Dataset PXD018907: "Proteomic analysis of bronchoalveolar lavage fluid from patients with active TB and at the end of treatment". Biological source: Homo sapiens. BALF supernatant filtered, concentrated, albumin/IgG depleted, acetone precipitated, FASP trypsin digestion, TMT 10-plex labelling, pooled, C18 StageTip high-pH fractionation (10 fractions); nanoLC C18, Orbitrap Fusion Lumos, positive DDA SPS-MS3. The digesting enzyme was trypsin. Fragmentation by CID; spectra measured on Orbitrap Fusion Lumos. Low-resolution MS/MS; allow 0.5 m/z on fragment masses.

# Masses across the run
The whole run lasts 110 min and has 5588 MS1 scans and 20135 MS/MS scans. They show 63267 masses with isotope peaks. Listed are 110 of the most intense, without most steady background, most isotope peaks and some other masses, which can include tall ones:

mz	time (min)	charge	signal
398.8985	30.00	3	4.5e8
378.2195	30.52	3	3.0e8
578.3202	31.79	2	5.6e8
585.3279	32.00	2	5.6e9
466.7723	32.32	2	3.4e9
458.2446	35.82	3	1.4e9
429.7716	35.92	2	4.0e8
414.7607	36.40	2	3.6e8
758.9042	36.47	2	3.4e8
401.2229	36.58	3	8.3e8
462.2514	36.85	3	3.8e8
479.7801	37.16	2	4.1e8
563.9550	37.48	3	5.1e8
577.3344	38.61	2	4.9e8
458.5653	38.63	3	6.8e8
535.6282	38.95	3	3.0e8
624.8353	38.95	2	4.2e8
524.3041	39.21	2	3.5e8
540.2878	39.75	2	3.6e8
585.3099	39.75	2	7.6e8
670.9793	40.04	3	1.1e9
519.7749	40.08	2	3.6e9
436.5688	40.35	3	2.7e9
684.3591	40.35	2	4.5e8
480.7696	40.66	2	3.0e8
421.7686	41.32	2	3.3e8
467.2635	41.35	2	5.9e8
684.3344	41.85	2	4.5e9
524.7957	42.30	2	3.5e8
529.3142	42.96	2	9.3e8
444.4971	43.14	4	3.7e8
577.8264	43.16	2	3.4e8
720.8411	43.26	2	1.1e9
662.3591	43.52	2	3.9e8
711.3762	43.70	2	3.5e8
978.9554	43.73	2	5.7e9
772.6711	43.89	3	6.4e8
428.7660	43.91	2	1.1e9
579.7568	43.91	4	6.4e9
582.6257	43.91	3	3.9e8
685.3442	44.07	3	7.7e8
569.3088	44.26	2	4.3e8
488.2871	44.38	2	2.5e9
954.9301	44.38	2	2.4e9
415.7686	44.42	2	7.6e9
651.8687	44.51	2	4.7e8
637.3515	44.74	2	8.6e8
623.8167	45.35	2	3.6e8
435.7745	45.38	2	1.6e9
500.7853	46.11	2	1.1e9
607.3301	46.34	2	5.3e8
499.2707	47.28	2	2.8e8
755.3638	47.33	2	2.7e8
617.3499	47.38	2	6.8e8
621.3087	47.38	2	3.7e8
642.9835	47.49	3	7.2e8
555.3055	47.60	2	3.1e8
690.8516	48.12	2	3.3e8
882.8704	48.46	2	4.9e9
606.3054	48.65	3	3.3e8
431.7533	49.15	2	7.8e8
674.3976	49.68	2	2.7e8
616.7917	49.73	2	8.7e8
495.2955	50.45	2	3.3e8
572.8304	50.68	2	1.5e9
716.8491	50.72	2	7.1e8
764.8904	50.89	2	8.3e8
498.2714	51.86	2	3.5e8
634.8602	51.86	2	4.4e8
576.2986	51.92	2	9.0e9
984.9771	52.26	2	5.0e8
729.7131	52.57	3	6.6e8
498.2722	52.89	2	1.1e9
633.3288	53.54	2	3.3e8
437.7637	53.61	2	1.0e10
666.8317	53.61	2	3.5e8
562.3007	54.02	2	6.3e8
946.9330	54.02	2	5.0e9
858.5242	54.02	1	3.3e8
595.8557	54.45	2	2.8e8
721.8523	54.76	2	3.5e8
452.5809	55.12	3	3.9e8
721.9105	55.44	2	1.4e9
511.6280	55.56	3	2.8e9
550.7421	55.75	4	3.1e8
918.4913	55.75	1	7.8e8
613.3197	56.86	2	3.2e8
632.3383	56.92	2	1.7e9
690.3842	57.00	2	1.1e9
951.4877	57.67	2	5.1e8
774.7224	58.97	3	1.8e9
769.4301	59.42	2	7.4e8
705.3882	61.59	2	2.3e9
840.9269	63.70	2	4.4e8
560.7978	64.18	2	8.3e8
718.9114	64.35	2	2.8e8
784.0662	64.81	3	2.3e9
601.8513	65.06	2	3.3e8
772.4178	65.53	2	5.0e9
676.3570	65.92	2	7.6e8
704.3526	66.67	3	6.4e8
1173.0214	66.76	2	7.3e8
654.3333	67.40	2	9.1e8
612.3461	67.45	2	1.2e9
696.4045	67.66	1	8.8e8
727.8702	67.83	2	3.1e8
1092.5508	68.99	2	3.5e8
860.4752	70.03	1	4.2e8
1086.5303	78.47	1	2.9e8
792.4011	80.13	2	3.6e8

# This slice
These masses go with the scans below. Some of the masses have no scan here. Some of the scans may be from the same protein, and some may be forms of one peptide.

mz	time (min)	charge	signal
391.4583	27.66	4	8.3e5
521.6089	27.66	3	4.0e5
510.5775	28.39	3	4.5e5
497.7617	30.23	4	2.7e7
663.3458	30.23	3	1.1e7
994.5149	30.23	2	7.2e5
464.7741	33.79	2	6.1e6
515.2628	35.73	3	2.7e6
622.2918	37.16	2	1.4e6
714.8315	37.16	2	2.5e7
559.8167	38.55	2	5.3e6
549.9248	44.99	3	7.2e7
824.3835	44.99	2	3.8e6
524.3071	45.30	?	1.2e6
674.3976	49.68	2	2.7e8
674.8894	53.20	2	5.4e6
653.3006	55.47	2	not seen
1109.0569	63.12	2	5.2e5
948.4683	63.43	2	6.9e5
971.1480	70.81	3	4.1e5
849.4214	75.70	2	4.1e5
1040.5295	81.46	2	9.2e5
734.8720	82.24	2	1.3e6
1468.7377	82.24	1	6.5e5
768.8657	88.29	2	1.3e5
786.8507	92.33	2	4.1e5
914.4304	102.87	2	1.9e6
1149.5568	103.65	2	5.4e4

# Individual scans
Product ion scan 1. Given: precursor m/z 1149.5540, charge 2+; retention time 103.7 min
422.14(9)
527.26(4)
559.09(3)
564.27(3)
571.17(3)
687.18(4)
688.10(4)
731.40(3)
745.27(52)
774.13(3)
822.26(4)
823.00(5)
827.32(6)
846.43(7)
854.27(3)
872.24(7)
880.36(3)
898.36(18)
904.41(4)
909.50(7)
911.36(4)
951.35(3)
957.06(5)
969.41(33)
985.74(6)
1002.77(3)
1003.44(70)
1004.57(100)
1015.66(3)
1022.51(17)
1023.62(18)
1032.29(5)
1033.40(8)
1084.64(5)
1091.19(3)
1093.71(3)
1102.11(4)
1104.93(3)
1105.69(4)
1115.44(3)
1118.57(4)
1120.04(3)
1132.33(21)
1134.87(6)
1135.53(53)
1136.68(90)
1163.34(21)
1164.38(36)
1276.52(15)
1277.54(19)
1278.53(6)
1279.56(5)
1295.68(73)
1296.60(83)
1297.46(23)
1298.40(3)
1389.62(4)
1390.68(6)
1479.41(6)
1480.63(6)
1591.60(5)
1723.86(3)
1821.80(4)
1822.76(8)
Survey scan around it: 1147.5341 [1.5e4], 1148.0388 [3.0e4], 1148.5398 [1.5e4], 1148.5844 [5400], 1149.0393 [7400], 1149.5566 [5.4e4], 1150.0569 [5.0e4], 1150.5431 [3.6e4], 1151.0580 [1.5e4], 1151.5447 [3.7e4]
Suggested sequence: [TMT6plex]-ETTFNSLLC[Carbamidomethyl]PSGGEVSEEL
Conf.: highly likely
From: Alpha-2-macroglobulin (A2M, P01023)
Peaks accounted for: [(687.18, "y6-H2O"), (822.26, "b5"), (909.50, "b6"), (1003.44, "y10"), (1004.57, "b7-H2O"), (1022.51, "b7"), (1118.57, "b8-NH3"), (1135.53, "b8"), (1163.34, "y11"), (1276.52, "y12"), (1277.54, "b9-H2O"), (1295.68, "b9"), (1389.62, "y13")]

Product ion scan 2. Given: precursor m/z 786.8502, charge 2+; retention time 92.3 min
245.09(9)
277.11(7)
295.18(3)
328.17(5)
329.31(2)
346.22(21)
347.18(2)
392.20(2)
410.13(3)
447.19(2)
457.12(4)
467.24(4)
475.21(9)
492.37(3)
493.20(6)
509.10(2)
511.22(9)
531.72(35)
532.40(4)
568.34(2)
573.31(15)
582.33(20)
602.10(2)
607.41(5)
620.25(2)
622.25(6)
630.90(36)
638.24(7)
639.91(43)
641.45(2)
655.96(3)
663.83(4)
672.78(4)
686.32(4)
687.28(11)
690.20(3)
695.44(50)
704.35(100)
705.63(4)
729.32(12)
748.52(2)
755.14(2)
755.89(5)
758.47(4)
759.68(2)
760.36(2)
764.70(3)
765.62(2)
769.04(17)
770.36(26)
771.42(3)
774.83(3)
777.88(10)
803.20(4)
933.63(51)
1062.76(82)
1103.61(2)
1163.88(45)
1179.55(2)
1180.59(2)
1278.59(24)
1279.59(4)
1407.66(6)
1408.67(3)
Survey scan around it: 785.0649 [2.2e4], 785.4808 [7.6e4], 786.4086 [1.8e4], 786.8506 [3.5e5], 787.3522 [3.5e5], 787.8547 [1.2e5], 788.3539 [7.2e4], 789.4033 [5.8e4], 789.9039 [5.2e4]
Suggested sequence: [TMT6plex]-VYDYYETDEF
Conf.: almost certain
From: Alpha-2-macroglobulin (A2M, P01023)
Peaks accounted for: [(277.11, "y2-H2O"), (295.18, "y2"), (410.13, "y3"), (492.37, "b2"), (493.20, "y4-H2O"), (511.22, "y4"), (607.41, "b3"), (622.25, "y5-H2O"), (639.91, "y5"), (770.36, "b4"), (771.42, "b4 iso1"), (777.88, "p-H2O(2+)"), (803.20, "y6"), (933.63, "b5"), (1062.76, "b6"), (1278.59, "b8"), (1279.59, "b8 iso1"), (1407.66, "b9"), (1408.67, "b9 iso1")]

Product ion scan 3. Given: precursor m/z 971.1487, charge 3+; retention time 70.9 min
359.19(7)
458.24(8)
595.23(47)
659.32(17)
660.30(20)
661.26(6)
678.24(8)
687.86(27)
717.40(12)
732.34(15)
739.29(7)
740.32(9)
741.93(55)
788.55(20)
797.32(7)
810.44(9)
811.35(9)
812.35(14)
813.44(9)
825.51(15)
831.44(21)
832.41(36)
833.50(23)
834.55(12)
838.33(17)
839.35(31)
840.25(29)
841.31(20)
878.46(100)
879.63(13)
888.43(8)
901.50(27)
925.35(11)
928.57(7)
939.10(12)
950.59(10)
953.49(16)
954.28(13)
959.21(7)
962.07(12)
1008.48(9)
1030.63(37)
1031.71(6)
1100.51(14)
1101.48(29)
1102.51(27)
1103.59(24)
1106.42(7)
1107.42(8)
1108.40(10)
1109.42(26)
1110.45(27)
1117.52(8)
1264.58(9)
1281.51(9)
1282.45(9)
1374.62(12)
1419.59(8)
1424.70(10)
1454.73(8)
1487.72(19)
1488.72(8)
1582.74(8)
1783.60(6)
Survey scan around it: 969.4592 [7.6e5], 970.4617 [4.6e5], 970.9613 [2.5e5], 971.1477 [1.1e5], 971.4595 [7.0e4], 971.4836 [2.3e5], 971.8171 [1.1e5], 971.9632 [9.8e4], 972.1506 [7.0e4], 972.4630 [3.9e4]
Suggested sequence: [TMT6plex]-TVSAEALESQELC[Carbamidomethyl]GTEVPSVPEHGR
Conf.: almost certain
From: Alpha-2-macroglobulin (A2M, P01023)
Peaks accounted for: [(359.19, "b5(2+)"), (595.23, "y5"), (687.86, "b11(2+)"), (717.40, "b5"), (788.55, "b6"), (878.46, "y8"), (879.63, "y8 iso1"), (901.50, "b7"), (959.21, "b16-H2O(2+)"), (1008.48, "b17-H2O(2+)"), (1030.63, "b8"), (1031.71, "b8 iso1"), (1100.51, "b19-H2O(2+) or b9-NH3"), (1106.42, "y10"), (1109.42, "b19(2+)"), (1117.52, "b9"), (1264.58, "y12"), (1374.62, "b11"), (1424.70, "y13"), (1487.72, "b12"), (1488.72, "b12 iso1")]

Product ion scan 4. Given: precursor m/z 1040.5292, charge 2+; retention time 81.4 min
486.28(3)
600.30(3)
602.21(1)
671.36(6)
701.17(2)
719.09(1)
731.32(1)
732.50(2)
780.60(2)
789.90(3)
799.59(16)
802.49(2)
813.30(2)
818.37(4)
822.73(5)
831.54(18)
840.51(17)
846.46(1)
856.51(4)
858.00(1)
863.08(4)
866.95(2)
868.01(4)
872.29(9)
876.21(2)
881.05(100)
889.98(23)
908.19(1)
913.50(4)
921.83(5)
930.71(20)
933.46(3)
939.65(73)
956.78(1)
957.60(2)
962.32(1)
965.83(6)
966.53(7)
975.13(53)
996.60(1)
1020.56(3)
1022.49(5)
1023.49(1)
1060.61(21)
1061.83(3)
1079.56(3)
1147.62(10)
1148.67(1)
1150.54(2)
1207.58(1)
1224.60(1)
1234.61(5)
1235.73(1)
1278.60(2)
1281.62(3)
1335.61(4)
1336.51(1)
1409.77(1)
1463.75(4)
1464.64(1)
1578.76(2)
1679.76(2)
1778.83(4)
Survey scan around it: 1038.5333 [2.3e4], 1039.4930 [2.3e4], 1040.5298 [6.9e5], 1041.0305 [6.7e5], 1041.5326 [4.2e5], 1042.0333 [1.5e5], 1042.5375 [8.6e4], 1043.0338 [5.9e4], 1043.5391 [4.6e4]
Suggested sequence: [TMT6plex]-QQNAQGGFSSTQDTVVAL
Conf.: almost certain
From: Alpha-2-macroglobulin (A2M, P01023) (or a close relative)
Peaks accounted for: [(486.28, "b2"), (600.30, "b3"), (671.36, "b4"), (799.59, "b5"), (846.46, "y8"), (856.51, "b6"), (913.50, "b7"), (933.46, "y9"), (1020.56, "y10"), (1060.61, "b8"), (1147.62, "b9"), (1148.67, "b9 iso1"), (1150.54, "y11-NH3"), (1234.61, "b10"), (1235.73, "b10 iso1"), (1281.62, "y13"), (1335.61, "b11"), (1336.51, "b11 iso1"), (1578.76, "b13"), (1778.83, "b15")]

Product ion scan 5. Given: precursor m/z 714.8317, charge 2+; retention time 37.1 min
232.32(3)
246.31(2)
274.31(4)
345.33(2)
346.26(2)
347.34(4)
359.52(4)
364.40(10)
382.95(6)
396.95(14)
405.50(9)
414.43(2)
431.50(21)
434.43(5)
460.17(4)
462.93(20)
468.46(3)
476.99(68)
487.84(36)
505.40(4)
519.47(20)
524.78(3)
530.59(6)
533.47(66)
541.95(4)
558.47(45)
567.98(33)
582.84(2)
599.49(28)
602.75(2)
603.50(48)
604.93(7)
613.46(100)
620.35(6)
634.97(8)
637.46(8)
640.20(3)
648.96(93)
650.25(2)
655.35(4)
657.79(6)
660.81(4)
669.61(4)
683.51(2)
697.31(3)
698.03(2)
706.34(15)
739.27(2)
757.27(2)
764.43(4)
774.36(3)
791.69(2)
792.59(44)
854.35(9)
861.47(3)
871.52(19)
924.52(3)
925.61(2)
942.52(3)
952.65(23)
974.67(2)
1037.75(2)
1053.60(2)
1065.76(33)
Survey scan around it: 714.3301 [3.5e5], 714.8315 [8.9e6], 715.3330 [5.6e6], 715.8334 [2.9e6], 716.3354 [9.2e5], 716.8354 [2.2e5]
Suggested sequence: [TMT6plex]-EQAPHC[Carbamidomethyl]IC[Carbamidomethyl]AN
Conf.: almost certain
From: Alpha-2-macroglobulin (A2M, P01023)
Peaks accounted for: [(346.26, "y3-H2O"), (347.34, "y3-NH3"), (359.52, "b1"), (364.40, "y3"), (396.95, "b5(2+)"), (476.99, "b6(2+)"), (530.59, "a3"), (533.47, "b7(2+)"), (558.47, "b3"), (613.46, "b8(2+)"), (620.35, "y5-NH3"), (648.96, "b9(2+)"), (792.59, "b5"), (871.52, "y7"), (942.52, "y8"), (952.65, "b6"), (1037.75, "a7"), (1053.60, "y9-NH3"), (1065.76, "b7")]

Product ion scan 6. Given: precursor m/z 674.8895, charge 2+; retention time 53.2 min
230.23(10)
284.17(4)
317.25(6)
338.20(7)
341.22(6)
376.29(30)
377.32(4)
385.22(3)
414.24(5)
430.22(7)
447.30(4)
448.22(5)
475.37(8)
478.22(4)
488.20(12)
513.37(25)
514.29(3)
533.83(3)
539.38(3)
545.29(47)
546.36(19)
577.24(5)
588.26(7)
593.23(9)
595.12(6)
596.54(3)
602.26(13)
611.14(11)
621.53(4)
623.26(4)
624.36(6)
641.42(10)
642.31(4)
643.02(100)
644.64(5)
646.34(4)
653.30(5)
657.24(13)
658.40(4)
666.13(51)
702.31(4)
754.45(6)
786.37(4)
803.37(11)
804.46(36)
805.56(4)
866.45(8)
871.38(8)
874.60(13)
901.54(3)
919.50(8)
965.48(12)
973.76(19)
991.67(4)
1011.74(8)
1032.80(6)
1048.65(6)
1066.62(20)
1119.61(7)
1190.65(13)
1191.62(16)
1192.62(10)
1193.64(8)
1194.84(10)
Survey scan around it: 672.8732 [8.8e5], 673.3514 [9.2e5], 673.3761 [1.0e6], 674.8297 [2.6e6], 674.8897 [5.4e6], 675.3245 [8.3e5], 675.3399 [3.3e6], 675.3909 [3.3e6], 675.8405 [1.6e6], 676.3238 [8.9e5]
Suggested sequence: [TMT6plex]-SLN[Deamidated]EEAVK[TMT6plex]
Conf.: almost certain
From: Alpha-2-macroglobulin (A2M, P01023)
Peaks accounted for: [(317.25, "b1"), (338.20, "y4(2+)"), (376.29, "y1"), (377.32, "y1 iso1"), (430.22, "b2"), (475.37, "y2"), (545.29, "b3"), (546.36, "y3"), (646.34, "a4"), (657.24, "b4-NH3"), (666.13, "p-H2O(2+)"), (803.37, "b5"), (804.46, "y5"), (805.56, "y5 iso1"), (901.54, "y6-H2O"), (919.50, "y6")]

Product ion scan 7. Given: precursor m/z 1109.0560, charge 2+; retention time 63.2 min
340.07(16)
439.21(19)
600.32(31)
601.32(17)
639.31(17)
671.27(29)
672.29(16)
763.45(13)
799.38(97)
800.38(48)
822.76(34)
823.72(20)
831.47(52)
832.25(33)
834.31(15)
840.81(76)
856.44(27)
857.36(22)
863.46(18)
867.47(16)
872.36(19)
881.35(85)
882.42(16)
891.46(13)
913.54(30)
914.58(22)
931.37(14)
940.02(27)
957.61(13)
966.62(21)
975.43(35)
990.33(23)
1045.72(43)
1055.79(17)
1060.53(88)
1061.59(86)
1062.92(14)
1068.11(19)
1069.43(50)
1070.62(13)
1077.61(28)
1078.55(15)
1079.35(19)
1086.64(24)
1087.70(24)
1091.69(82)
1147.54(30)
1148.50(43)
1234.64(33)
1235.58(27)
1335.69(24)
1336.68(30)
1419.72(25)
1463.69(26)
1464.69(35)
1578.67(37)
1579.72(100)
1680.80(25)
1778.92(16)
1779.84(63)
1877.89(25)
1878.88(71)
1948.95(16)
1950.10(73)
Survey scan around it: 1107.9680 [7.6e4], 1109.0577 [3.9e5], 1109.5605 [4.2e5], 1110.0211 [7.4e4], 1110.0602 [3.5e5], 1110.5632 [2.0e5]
Against scan 4, the neutral mass is about 137.05 Da heavier. Shared peaks include that scan's b6, b7, b8, b9, b10, b11, b13 and b15.
Suggested sequence: [TMT6plex]-QQNAQGGFSSTQDTVVALH
Conf.: almost certain
From: Alpha-2-macroglobulin (A2M, P01023) (or a close relative)
Peaks accounted for: [(340.07, "y3"), (439.21, "y4"), (600.32, "b3"), (639.31, "y6"), (671.27, "b4"), (672.29, "b4 iso1"), (799.38, "b5"), (800.38, "b5 iso1"), (856.44, "b6"), (882.42, "y8"), (913.54, "b7"), (914.58, "b7 iso1"), (1060.53, "b8"), (1147.54, "b9"), (1234.64, "b10"), (1235.58, "b10 iso1"), (1335.69, "b11"), (1463.69, "b12"), (1578.67, "b13"), (1778.92, "b15"), (1877.89, "b16"), (1948.95, "b17")]

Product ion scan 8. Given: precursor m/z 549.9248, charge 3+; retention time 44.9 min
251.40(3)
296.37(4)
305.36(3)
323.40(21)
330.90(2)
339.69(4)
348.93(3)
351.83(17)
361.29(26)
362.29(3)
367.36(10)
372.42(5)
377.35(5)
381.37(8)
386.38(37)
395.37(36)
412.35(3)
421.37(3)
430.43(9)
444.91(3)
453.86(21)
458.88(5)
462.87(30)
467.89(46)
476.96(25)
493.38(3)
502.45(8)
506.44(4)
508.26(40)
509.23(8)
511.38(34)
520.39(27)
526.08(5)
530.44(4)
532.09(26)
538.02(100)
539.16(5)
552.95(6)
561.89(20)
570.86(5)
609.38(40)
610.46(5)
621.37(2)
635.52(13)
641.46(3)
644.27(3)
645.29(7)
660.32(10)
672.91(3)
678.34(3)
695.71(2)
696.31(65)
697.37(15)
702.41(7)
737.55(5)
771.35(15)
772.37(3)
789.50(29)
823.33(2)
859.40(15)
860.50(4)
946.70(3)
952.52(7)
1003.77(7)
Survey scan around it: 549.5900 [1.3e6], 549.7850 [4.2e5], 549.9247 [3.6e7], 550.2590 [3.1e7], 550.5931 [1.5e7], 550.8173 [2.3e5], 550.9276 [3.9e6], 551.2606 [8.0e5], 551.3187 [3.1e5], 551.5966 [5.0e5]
Suggested sequence: [TMT6plex]-HYDGSYSTFGER
Conf.: almost certain
From: Alpha-2-macroglobulin (A2M, P01023)
Peaks accounted for: [(323.40, "b3(2+)"), (348.93, "y6(2+)"), (351.83, "b4(2+)"), (361.29, "y3"), (362.29, "y3 iso1"), (367.36, "b1"), (395.37, "b5(2+)"), (430.43, "y7(2+)"), (467.89, "b6-H2O(2+)"), (476.96, "b6(2+)"), (502.45, "y9(2+) or a2"), (508.26, "y4"), (509.23, "y4 iso1"), (511.38, "b7-H2O(2+)"), (520.39, "b7(2+)"), (530.44, "b2"), (561.89, "b8-H2O(2+)"), (570.86, "b8(2+)"), (609.38, "y5"), (610.46, "y5 iso1"), (635.52, "b9-H2O(2+)"), (641.46, "y11(2+)"), (645.29, "b3"), (672.91, "b10(2+)"), (696.31, "y6"), (697.37, "y6 iso1"), (702.41, "b4"), (737.55, "b11(2+)"), (771.35, "b5-H2O"), (772.37, "b5-H2O iso1"), (789.50, "b5"), (859.40, "y7"), (860.50, "y7 iso1"), (952.52, "b6")]

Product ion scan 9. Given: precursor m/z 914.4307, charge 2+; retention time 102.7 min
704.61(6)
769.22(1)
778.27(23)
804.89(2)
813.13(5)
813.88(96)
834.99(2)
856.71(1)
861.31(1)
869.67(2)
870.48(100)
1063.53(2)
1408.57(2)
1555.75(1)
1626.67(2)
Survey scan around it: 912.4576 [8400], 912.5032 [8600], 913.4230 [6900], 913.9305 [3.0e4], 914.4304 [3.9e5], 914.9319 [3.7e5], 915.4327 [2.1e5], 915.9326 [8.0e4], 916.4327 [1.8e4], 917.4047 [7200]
Suggested sequence: [TMT6plex]-VYDYYETDEFAIA
Conf.: about even
From: Alpha-2-macroglobulin (A2M, P01023), if the peptide is right
Peaks accounted for: no assignments

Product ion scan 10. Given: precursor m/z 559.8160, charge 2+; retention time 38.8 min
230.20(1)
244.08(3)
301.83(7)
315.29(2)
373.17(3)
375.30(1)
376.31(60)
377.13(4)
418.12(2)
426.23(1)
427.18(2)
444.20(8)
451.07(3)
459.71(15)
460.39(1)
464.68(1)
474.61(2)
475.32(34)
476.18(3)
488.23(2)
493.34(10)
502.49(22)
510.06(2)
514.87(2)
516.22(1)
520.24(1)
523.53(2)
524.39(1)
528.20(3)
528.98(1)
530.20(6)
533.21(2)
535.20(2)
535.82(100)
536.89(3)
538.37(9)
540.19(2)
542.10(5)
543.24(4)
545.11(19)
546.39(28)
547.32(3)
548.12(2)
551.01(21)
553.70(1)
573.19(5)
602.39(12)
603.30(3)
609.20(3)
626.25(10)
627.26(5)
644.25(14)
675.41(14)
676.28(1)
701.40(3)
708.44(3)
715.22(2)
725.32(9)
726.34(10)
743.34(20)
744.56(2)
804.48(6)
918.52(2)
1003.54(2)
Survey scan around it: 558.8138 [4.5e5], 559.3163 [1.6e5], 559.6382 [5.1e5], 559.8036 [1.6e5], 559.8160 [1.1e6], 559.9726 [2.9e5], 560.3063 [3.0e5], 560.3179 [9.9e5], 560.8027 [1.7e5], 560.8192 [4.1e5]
Relative to scan 6, this peptide measures about 230.15 Da lighter. The peaks in common include that scan's y1, y2, y3 and y5. Moved by the same mass: scan 6's b5 to 573.19.
Suggested sequence: SLNEEAVK[TMT6plex]
Conf.: almost certain
From: Alpha-2-macroglobulin (A2M, P01023)
Peaks accounted for: [(376.31, "y1"), (377.13, "y1 iso1"), (427.18, "b4-NH3"), (444.20, "b4"), (459.71, "y6(2+)"), (475.32, "y2"), (476.18, "y2 iso1"), (546.39, "y3"), (547.32, "y3 iso1"), (551.01, "p-H2O(2+)"), (573.19, "b5"), (626.25, "b6-H2O"), (644.25, "b6"), (675.41, "y4"), (676.28, "y4 iso1"), (725.32, "b7-H2O"), (726.34, "b7-NH3"), (743.34, "b7"), (804.48, "y5"), (918.52, "y6")]

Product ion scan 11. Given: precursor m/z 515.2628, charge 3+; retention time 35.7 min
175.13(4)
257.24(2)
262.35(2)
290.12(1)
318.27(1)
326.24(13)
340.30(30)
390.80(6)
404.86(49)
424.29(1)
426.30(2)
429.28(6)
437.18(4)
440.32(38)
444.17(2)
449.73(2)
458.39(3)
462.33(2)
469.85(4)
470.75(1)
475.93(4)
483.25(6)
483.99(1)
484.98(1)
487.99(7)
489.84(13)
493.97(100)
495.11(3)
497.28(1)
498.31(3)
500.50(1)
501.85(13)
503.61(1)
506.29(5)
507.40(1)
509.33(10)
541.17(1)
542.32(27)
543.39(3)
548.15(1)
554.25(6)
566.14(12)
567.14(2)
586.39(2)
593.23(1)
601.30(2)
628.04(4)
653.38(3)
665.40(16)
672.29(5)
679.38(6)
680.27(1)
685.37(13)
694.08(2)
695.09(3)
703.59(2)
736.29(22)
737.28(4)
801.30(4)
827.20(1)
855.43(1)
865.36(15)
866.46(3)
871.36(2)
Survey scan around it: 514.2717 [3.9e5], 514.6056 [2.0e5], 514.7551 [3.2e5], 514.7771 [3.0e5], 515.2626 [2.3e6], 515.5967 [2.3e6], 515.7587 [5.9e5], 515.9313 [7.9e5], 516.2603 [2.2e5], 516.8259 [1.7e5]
Suggested sequence: [TMT6plex]-QALHEAVEM[Oxidation]DR
Conf.: almost certain
From: Alkaline phosphatase, tissue-nonspecific isozyme (ALPL, P05186)
Peaks accounted for: [(175.13, "y1"), (340.30, "b4(2+)"), (404.86, "b5(2+)"), (429.28, "b2"), (437.18, "y3"), (440.32, "b6(2+)"), (489.84, "b7(2+)"), (501.85, "y8(2+)"), (509.33, "p-H2O(3+)"), (542.32, "b3"), (543.39, "b3 iso1"), (554.25, "b8(2+)"), (566.14, "y4"), (567.14, "y4 iso1"), (628.04, "b9(2+)"), (665.40, "y5"), (679.38, "b4"), (680.27, "b4 iso1"), (685.37, "b10(2+)"), (736.29, "y6"), (737.28, "y6 iso1"), (865.36, "y7"), (866.46, "y7 iso1")]

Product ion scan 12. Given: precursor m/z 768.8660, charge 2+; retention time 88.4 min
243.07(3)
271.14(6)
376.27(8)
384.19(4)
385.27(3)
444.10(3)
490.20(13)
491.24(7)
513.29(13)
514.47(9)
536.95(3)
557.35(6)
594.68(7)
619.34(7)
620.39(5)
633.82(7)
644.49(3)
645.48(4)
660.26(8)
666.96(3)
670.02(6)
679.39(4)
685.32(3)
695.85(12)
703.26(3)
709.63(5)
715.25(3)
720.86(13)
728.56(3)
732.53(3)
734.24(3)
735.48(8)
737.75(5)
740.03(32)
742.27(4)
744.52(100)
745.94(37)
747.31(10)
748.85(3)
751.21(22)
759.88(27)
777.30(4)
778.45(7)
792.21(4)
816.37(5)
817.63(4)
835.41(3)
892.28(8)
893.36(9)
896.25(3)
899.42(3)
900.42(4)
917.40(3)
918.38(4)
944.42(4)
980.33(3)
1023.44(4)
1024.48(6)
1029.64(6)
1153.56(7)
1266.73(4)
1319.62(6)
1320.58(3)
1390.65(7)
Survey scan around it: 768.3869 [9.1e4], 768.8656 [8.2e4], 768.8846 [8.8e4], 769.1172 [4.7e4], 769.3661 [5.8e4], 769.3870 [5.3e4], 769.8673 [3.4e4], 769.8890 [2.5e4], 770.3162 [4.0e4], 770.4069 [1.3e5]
Suggested sequence: [TMT6plex]-DVLGMAQDEMAQ
Conf.: highly likely
From: 6-phosphogluconate dehydrogenase, decarboxylating (PGD, P52209)
Peaks accounted for: [(557.35, "b3"), (703.26, "y6-H2O"), (759.88, "p-H2O(2+)"), (792.21, "y7"), (816.37, "b6"), (944.42, "b7"), (980.33, "y9"), (1319.62, "b10"), (1320.58, "b10 iso1"), (1390.65, "b11")]

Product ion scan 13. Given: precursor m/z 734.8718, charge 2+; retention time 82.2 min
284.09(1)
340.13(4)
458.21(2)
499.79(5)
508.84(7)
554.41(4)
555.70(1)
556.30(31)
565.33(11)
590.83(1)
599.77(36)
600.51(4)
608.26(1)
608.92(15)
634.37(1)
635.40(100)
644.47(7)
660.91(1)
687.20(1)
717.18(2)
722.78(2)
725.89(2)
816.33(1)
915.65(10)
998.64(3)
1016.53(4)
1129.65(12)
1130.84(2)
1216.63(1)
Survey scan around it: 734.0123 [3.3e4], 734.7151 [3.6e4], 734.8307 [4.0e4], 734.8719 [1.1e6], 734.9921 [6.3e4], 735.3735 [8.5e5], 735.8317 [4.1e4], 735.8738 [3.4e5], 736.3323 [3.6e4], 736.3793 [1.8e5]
Suggested sequence: [TMT6plex]-GGVEDEVTLSAY
Conf.: almost certain
From: Alpha-2-macroglobulin (A2M, P01023)
Peaks accounted for: [(340.13, "y3"), (635.40, "y6-H2O"), (725.89, "p-H2O(2+)"), (816.33, "b6"), (915.65, "b7"), (998.64, "b8-H2O"), (1016.53, "b8"), (1129.65, "b9"), (1130.84, "b9 iso1"), (1216.63, "b10")]

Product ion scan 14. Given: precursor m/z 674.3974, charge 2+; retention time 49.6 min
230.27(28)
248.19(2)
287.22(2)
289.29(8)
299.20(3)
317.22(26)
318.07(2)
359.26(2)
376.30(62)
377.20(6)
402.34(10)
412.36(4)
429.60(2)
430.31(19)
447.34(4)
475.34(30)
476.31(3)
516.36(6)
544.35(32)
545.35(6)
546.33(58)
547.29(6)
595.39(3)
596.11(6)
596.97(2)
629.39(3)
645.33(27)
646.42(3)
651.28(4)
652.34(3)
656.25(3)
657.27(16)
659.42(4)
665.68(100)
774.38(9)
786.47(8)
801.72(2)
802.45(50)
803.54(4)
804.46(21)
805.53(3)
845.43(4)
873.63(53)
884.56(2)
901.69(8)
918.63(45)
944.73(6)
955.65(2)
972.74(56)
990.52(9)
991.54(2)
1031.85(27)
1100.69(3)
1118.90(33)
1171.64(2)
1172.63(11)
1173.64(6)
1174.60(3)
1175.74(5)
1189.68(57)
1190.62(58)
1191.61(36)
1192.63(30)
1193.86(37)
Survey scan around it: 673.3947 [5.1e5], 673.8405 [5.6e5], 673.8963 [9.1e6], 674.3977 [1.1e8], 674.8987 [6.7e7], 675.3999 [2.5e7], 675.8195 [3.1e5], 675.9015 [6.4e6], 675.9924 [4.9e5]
Compared with scan 10, this peptide measures about 229.16 Da heavier. Shared peaks include scan 10's y1, y2, y3, y5 and y6. Moved by the same mass: scan 10's b5 to 802.45.
Suggested sequence: [TMT6plex]-SLNEEAVK[TMT6plex]
Conf.: almost certain
From: Alpha-2-macroglobulin (A2M, P01023)
Peaks accounted for: [(289.29, "a1"), (317.22, "b1"), (359.26, "y1-NH3"), (376.30, "y1"), (377.20, "y1 iso1"), (402.34, "a2"), (412.36, "b2-H2O"), (430.31, "b2"), (475.34, "y2"), (476.31, "y2 iso1"), (544.35, "b3"), (545.35, "b3 iso1"), (546.33, "y3"), (547.29, "y3 iso1"), (645.33, "a4"), (665.68, "p-H2O(2+)"), (774.38, "a5"), (786.47, "y5-H2O"), (802.45, "b5"), (803.54, "b5 iso1"), (804.46, "y5"), (805.53, "y5 iso1"), (845.43, "a6"), (918.63, "y6"), (955.65, "b7-NH3")]

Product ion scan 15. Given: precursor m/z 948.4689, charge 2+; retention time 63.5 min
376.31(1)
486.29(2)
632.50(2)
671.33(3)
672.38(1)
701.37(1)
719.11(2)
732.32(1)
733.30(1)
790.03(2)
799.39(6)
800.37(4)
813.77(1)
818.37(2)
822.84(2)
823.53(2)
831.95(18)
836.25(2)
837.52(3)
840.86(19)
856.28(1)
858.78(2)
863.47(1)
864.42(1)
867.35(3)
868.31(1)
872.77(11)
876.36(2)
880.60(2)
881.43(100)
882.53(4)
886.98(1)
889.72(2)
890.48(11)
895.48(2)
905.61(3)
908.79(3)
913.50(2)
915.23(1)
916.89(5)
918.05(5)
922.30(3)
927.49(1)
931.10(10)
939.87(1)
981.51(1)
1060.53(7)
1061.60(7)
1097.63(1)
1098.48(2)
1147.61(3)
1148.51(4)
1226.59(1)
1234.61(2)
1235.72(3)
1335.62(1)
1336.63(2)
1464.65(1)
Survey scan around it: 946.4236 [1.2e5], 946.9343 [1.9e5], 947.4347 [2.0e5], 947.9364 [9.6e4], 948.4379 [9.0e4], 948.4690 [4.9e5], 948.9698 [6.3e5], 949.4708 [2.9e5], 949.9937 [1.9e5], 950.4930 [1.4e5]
Against scan 4, the neutral mass is about 184.12 Da lighter. The peaks in common include scan 4's b4, b5, b7, b8 and b9. Shifted by that mass: that scan's y10 to 836.25 (y8 here).
Suggested sequence: [TMT6plex]-QQNAQGGFSSTQDTVV
Conf.: highly likely
From: Alpha-2-macroglobulin (A2M, P01023) (or a close relative)
Peaks accounted for: [(671.33, "b4"), (672.38, "b4 iso1"), (799.39, "b5"), (800.37, "b5 iso1"), (836.25, "y8"), (913.50, "b7"), (1060.53, "b8"), (1147.61, "b9")]

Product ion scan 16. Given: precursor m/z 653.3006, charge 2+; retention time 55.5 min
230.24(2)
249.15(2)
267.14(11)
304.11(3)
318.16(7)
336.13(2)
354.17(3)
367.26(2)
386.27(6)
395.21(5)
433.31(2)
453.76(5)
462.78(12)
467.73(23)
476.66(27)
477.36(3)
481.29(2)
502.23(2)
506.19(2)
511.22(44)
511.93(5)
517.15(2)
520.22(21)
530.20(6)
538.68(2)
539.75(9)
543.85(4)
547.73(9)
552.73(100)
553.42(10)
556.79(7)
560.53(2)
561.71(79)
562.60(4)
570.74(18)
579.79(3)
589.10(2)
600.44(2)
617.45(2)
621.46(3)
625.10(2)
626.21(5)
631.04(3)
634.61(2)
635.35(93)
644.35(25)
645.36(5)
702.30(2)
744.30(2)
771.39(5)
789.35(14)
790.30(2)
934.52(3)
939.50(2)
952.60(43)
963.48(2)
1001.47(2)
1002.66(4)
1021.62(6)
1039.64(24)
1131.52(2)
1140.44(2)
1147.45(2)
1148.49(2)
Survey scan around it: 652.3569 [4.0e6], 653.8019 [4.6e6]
Compared with scan 8, the neutral mass is about 342.17 Da lighter. Shared peaks include that scan's b1, b2, b4, b5, b6, b6(2+), b7(2+) and b8(2+). Shifted by that mass: that scan's y5 to 267.14 (y2 here), y6 to 354.17 (y3 here), y7 to 517.15 (y4 here).
Suggested sequence: [TMT6plex]-HYDGSYSTF
Conf.: almost certain
From: Alpha-2-macroglobulin (A2M, P01023)
Peaks accounted for: [(267.14, "y2"), (336.13, "y3-H2O"), (354.17, "y3"), (367.26, "b1"), (467.73, "b6-H2O(2+)"), (476.66, "b6(2+)"), (502.23, "a2"), (517.15, "y4"), (520.22, "b7(2+)"), (530.20, "b2"), (570.74, "b8(2+)"), (617.45, "a3"), (644.35, "p-H2O(2+)"), (702.30, "b4"), (771.39, "b5-H2O"), (789.35, "b5"), (790.30, "b5 iso1"), (934.52, "b6-H2O"), (952.60, "b6"), (1021.62, "b7-H2O"), (1039.64, "b7"), (1140.44, "b8")]

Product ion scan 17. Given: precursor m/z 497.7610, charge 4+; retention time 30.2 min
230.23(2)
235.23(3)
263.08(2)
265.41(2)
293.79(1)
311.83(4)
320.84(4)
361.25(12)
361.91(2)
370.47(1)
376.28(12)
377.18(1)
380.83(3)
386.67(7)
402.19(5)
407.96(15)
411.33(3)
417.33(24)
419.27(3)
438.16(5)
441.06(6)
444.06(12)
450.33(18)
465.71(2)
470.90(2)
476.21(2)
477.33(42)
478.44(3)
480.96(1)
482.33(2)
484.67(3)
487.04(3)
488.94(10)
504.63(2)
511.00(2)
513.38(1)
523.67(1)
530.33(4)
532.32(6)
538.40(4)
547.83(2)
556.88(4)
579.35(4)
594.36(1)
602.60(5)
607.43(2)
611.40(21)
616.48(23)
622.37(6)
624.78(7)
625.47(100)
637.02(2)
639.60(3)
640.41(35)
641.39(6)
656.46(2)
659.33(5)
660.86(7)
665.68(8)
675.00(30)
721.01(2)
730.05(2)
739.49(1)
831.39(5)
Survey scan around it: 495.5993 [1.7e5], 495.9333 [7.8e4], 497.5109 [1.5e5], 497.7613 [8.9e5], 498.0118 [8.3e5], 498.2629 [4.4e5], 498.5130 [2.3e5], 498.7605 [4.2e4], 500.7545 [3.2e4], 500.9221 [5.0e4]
Suggested sequence: [TMT6plex]-TAQEGDHGSHVYTK[TMT6plex]
Conf.: almost certain
From: Alpha-2-macroglobulin (A2M, P01023)
Peaks accounted for: [(376.28, "y1"), (377.18, "y1 iso1"), (402.19, "b2"), (417.33, "b10(3+)"), (444.06, "y10(3+)"), (450.33, "b11(3+)"), (477.33, "y2"), (478.44, "y2 iso1"), (511.00, "y7(2+)"), (530.33, "b3"), (556.88, "b9(2+)"), (579.35, "y8(2+)"), (616.48, "b10-H2O(2+)"), (622.37, "y3-H2O"), (625.47, "b10(2+)"), (640.41, "y3"), (659.33, "b4"), (675.00, "b11(2+)"), (831.39, "b6")]

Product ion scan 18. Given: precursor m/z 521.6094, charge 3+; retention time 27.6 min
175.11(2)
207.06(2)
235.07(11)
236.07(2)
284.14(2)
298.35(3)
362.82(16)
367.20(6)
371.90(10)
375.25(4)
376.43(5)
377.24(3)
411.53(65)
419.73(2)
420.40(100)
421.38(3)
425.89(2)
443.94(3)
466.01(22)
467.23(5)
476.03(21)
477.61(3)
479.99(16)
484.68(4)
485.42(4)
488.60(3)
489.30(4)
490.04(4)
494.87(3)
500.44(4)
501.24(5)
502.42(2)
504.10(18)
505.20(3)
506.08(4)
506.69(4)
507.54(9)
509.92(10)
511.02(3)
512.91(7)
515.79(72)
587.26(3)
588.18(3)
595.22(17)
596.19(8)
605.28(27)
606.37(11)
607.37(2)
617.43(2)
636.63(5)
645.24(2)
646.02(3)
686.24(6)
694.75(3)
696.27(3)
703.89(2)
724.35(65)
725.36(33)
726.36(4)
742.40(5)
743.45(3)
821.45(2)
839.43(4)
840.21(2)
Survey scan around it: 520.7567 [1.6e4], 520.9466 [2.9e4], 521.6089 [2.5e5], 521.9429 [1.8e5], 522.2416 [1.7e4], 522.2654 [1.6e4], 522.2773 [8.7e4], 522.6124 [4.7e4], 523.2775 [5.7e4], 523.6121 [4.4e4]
Suggested sequence: [TMT6plex]-HVEEPHTETVR
Conf.: almost certain
From: Alpha-2-macroglobulin (A2M, P01023)
Peaks accounted for: [(175.11, "y1"), (362.82, "b4(2+) or y6-H2O(2+)"), (367.20, "b1"), (371.90, "y6(2+)"), (375.25, "y3"), (411.53, "b5(2+)"), (420.40, "y7(2+)"), (466.01, "b2"), (476.03, "y8-H2O(2+) or y8-NH3(2+)"), (479.99, "b6(2+)"), (484.68, "y8(2+)"), (504.10, "y4"), (505.20, "y4 iso1"), (515.79, "p-H2O(3+)"), (595.22, "b3"), (596.19, "b3 iso1"), (605.28, "y5"), (606.37, "y5 iso1"), (724.35, "b4"), (725.36, "b4 iso1"), (742.40, "y6"), (743.45, "y6 iso1"), (839.43, "y7")]

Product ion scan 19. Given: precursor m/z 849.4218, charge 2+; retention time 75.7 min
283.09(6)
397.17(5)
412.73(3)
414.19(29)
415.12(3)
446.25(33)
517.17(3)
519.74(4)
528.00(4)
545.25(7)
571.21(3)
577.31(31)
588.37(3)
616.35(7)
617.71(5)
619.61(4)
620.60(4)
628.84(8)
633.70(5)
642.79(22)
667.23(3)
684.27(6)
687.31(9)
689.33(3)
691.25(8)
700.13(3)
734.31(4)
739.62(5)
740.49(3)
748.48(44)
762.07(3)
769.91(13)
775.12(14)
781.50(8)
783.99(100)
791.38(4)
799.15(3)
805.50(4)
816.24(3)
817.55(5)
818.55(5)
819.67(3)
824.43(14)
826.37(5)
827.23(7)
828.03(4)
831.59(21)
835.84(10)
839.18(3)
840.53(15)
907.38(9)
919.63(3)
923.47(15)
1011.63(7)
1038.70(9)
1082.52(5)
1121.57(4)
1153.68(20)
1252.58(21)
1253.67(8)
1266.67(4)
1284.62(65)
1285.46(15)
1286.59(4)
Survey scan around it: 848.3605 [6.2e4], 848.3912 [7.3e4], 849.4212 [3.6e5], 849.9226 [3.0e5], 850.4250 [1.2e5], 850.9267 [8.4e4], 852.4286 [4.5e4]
Suggested sequence: unknown

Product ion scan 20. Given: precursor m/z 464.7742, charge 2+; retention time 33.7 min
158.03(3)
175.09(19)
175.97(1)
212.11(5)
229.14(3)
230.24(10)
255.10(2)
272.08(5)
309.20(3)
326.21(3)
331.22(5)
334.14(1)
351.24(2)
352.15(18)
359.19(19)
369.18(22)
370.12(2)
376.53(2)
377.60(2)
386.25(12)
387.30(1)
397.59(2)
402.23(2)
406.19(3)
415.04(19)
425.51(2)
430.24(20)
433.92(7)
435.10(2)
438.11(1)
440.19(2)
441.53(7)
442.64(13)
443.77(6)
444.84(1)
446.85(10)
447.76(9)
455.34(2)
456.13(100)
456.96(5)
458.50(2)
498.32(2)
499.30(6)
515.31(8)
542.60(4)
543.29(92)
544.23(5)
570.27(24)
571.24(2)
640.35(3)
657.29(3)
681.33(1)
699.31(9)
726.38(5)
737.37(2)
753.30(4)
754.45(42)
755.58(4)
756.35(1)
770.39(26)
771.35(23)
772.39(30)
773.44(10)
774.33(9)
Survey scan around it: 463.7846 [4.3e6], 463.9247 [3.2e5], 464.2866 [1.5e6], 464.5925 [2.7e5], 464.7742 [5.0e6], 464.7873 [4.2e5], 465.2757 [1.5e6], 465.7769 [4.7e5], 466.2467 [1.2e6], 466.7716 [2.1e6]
Suggested sequence: [TMT6plex]-EALPGGR
Conf.: highly likely
From: Nuclear receptor subfamily 0 group B member 1 (NR0B1, P51843)
Peaks accounted for: [(158.03, "y1-NH3"), (175.09, "y1"), (272.08, "y3-NH3"), (331.22, "a1"), (359.19, "b1"), (369.18, "y4-NH3"), (370.12, "y4-NH3 iso1"), (386.25, "y4"), (387.30, "y4 iso1"), (430.24, "b2"), (456.13, "p-H2O(2+)"), (499.30, "y5"), (515.31, "a3"), (543.29, "b3"), (544.23, "b3 iso1"), (570.27, "y6"), (571.24, "y6 iso1"), (640.35, "b4"), (726.38, "a6"), (754.45, "b6"), (755.58, "b6 iso1")]

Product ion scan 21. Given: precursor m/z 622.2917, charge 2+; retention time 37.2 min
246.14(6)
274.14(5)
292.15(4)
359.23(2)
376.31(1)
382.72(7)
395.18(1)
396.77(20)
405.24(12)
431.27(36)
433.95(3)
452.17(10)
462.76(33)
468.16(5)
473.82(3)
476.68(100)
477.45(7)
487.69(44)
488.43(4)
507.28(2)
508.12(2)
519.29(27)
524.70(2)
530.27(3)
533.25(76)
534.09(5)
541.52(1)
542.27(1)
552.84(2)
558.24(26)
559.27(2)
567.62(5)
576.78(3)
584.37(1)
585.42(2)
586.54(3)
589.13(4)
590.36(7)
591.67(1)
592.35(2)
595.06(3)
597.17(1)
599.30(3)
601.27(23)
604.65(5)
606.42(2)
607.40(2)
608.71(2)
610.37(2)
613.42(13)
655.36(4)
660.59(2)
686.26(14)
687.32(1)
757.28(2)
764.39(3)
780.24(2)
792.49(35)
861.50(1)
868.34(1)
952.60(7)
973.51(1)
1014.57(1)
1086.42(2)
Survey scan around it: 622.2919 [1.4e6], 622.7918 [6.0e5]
Relative to scan 5, this peptide measures about 185.08 Da lighter. The two peak together, so the shorter may have broken off the longer in the ion source. The peaks in common include scan 5's b1, b3, b5, b5(2+), b6, b6(2+) and b7(2+). Shifted by that mass: that scan's y7 to 686.26 (y5 here).
Suggested sequence: [TMT6plex]-EQAPHC[Carbamidomethyl]IC[Carbamidomethyl]
Conf.: almost certain
From: Alpha-2-macroglobulin (A2M, P01023)
Peaks accounted for: [(274.14, "y2-H2O"), (292.15, "y2"), (359.23, "b1"), (396.77, "b5(2+)"), (452.17, "y3"), (476.68, "b6(2+)"), (530.27, "a3"), (533.25, "b7(2+)"), (558.24, "b3"), (559.27, "b3 iso1"), (589.13, "y4"), (613.42, "p-H2O(2+)"), (655.36, "b4"), (686.26, "y5"), (687.32, "y5 iso1"), (792.49, "b5"), (952.60, "b6")]

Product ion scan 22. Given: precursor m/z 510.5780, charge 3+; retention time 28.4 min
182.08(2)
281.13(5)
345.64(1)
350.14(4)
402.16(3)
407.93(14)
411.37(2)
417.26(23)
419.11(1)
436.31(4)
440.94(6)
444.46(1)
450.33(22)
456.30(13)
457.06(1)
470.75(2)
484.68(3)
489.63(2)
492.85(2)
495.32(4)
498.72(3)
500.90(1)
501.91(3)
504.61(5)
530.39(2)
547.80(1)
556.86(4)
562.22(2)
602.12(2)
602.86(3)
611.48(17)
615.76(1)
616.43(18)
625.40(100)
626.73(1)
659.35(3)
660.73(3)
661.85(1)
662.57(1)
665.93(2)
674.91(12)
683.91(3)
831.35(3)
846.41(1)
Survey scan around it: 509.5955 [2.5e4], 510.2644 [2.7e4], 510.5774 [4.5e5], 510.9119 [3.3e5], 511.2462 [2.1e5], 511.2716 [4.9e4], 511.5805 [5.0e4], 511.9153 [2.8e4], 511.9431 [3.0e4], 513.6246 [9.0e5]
Compared with scan 17, the neutral mass is about 458.30 Da lighter. Shared peaks include scan 17's b2, b4, b6, b9(2+), b10(2+), b10(3+), b11(2+) and b11(3+). Shifted by that mass, divided by the ion's charge: that scan's y8(2+) to 350.14 (y6(2+) here).
Suggested sequence: [TMT6plex]-TAQEGDHGSHVY
Conf.: almost certain
From: Alpha-2-macroglobulin (A2M, P01023)
Peaks accounted for: [(281.13, "y2"), (350.14, "y6(2+)"), (402.16, "b2"), (407.93, "y7(2+)"), (417.26, "b10(3+)"), (436.31, "y8(2+)"), (450.33, "b11(3+)"), (484.68, "b7(2+)"), (556.86, "b9(2+)"), (616.43, "b10-H2O(2+)"), (625.40, "b10(2+)"), (659.35, "b4"), (674.91, "b11(2+)"), (831.35, "b6")]

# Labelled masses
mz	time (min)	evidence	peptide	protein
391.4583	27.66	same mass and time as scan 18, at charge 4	[TMT6plex]-HVEEPHTETVR	A2M
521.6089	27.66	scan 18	[TMT6plex]-HVEEPHTETVR	A2M
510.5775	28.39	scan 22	[TMT6plex]-TAQEGDHGSHVY	A2M
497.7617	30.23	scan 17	[TMT6plex]-TAQEGDHGSHVYTK[TMT6plex]	A2M
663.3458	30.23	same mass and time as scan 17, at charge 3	[TMT6plex]-TAQEGDHGSHVYTK[TMT6plex]	A2M
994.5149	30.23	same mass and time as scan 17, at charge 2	[TMT6plex]-TAQEGDHGSHVYTK[TMT6plex]	A2M
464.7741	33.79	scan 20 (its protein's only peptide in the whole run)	[TMT6plex]-EALPGGR	NR0B1 (rests on one peptide)
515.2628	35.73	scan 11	[TMT6plex]-QALHEAVEM[Oxidation]DR	ALPL
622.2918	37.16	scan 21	[TMT6plex]-EQAPHC[Carbamidomethyl]IC[Carbamidomethyl]	A2M
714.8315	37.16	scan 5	[TMT6plex]-EQAPHC[Carbamidomethyl]IC[Carbamidomethyl]AN	A2M
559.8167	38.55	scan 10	SLNEEAVK[TMT6plex]	A2M
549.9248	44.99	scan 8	[TMT6plex]-HYDGSYSTFGER	A2M
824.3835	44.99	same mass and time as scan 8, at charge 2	[TMT6plex]-HYDGSYSTFGER	A2M
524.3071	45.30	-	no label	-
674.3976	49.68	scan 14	[TMT6plex]-SLNEEAVK[TMT6plex]	A2M
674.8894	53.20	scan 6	[TMT6plex]-SLN[Deamidated]EEAVK[TMT6plex]	A2M
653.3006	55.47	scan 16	[TMT6plex]-HYDGSYSTF	A2M
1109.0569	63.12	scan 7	[TMT6plex]-QQNAQGGFSSTQDTVVALH	A2M (or a close relative)
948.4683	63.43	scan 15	[TMT6plex]-QQNAQGGFSSTQDTVV	A2M (or a close relative)
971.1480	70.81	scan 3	[TMT6plex]-TVSAEALESQELC[Carbamidomethyl]GTEVPSVPEHGR	A2M
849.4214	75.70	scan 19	no label	-
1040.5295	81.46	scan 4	[TMT6plex]-QQNAQGGFSSTQDTVVAL	A2M (or a close relative)
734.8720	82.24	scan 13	[TMT6plex]-GGVEDEVTLSAY	A2M
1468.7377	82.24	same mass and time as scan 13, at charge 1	[TMT6plex]-GGVEDEVTLSAY	A2M
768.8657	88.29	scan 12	[TMT6plex]-DVLGMAQDEMAQ	PGD
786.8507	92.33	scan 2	[TMT6plex]-VYDYYETDEF	A2M
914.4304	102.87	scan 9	[TMT6plex]-VYDYYETDEFAIA (uncertain)	A2M, if the peptide is right
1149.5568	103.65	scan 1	[TMT6plex]-ETTFNSLLC[Carbamidomethyl]PSGGEVSEEL	A2M

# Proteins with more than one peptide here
- Scans 1, 2, 3, 4, 5, 6, 7, 8, 10, 13, 14, 15, 16, 17, 18, 21 and 22: 15 peptides of Alpha-2-macroglobulin (A2M, P01023). These scans cover residues 722-732, 842-851, 871-895, 913-931, 1020-1031, 1093-1104, 1134-1147, 1169-1176, 1241-1259 and 1449-1458 of its 1474 residues. 3 of the peptides could also come from a close relative. Scan 9 may belong here too.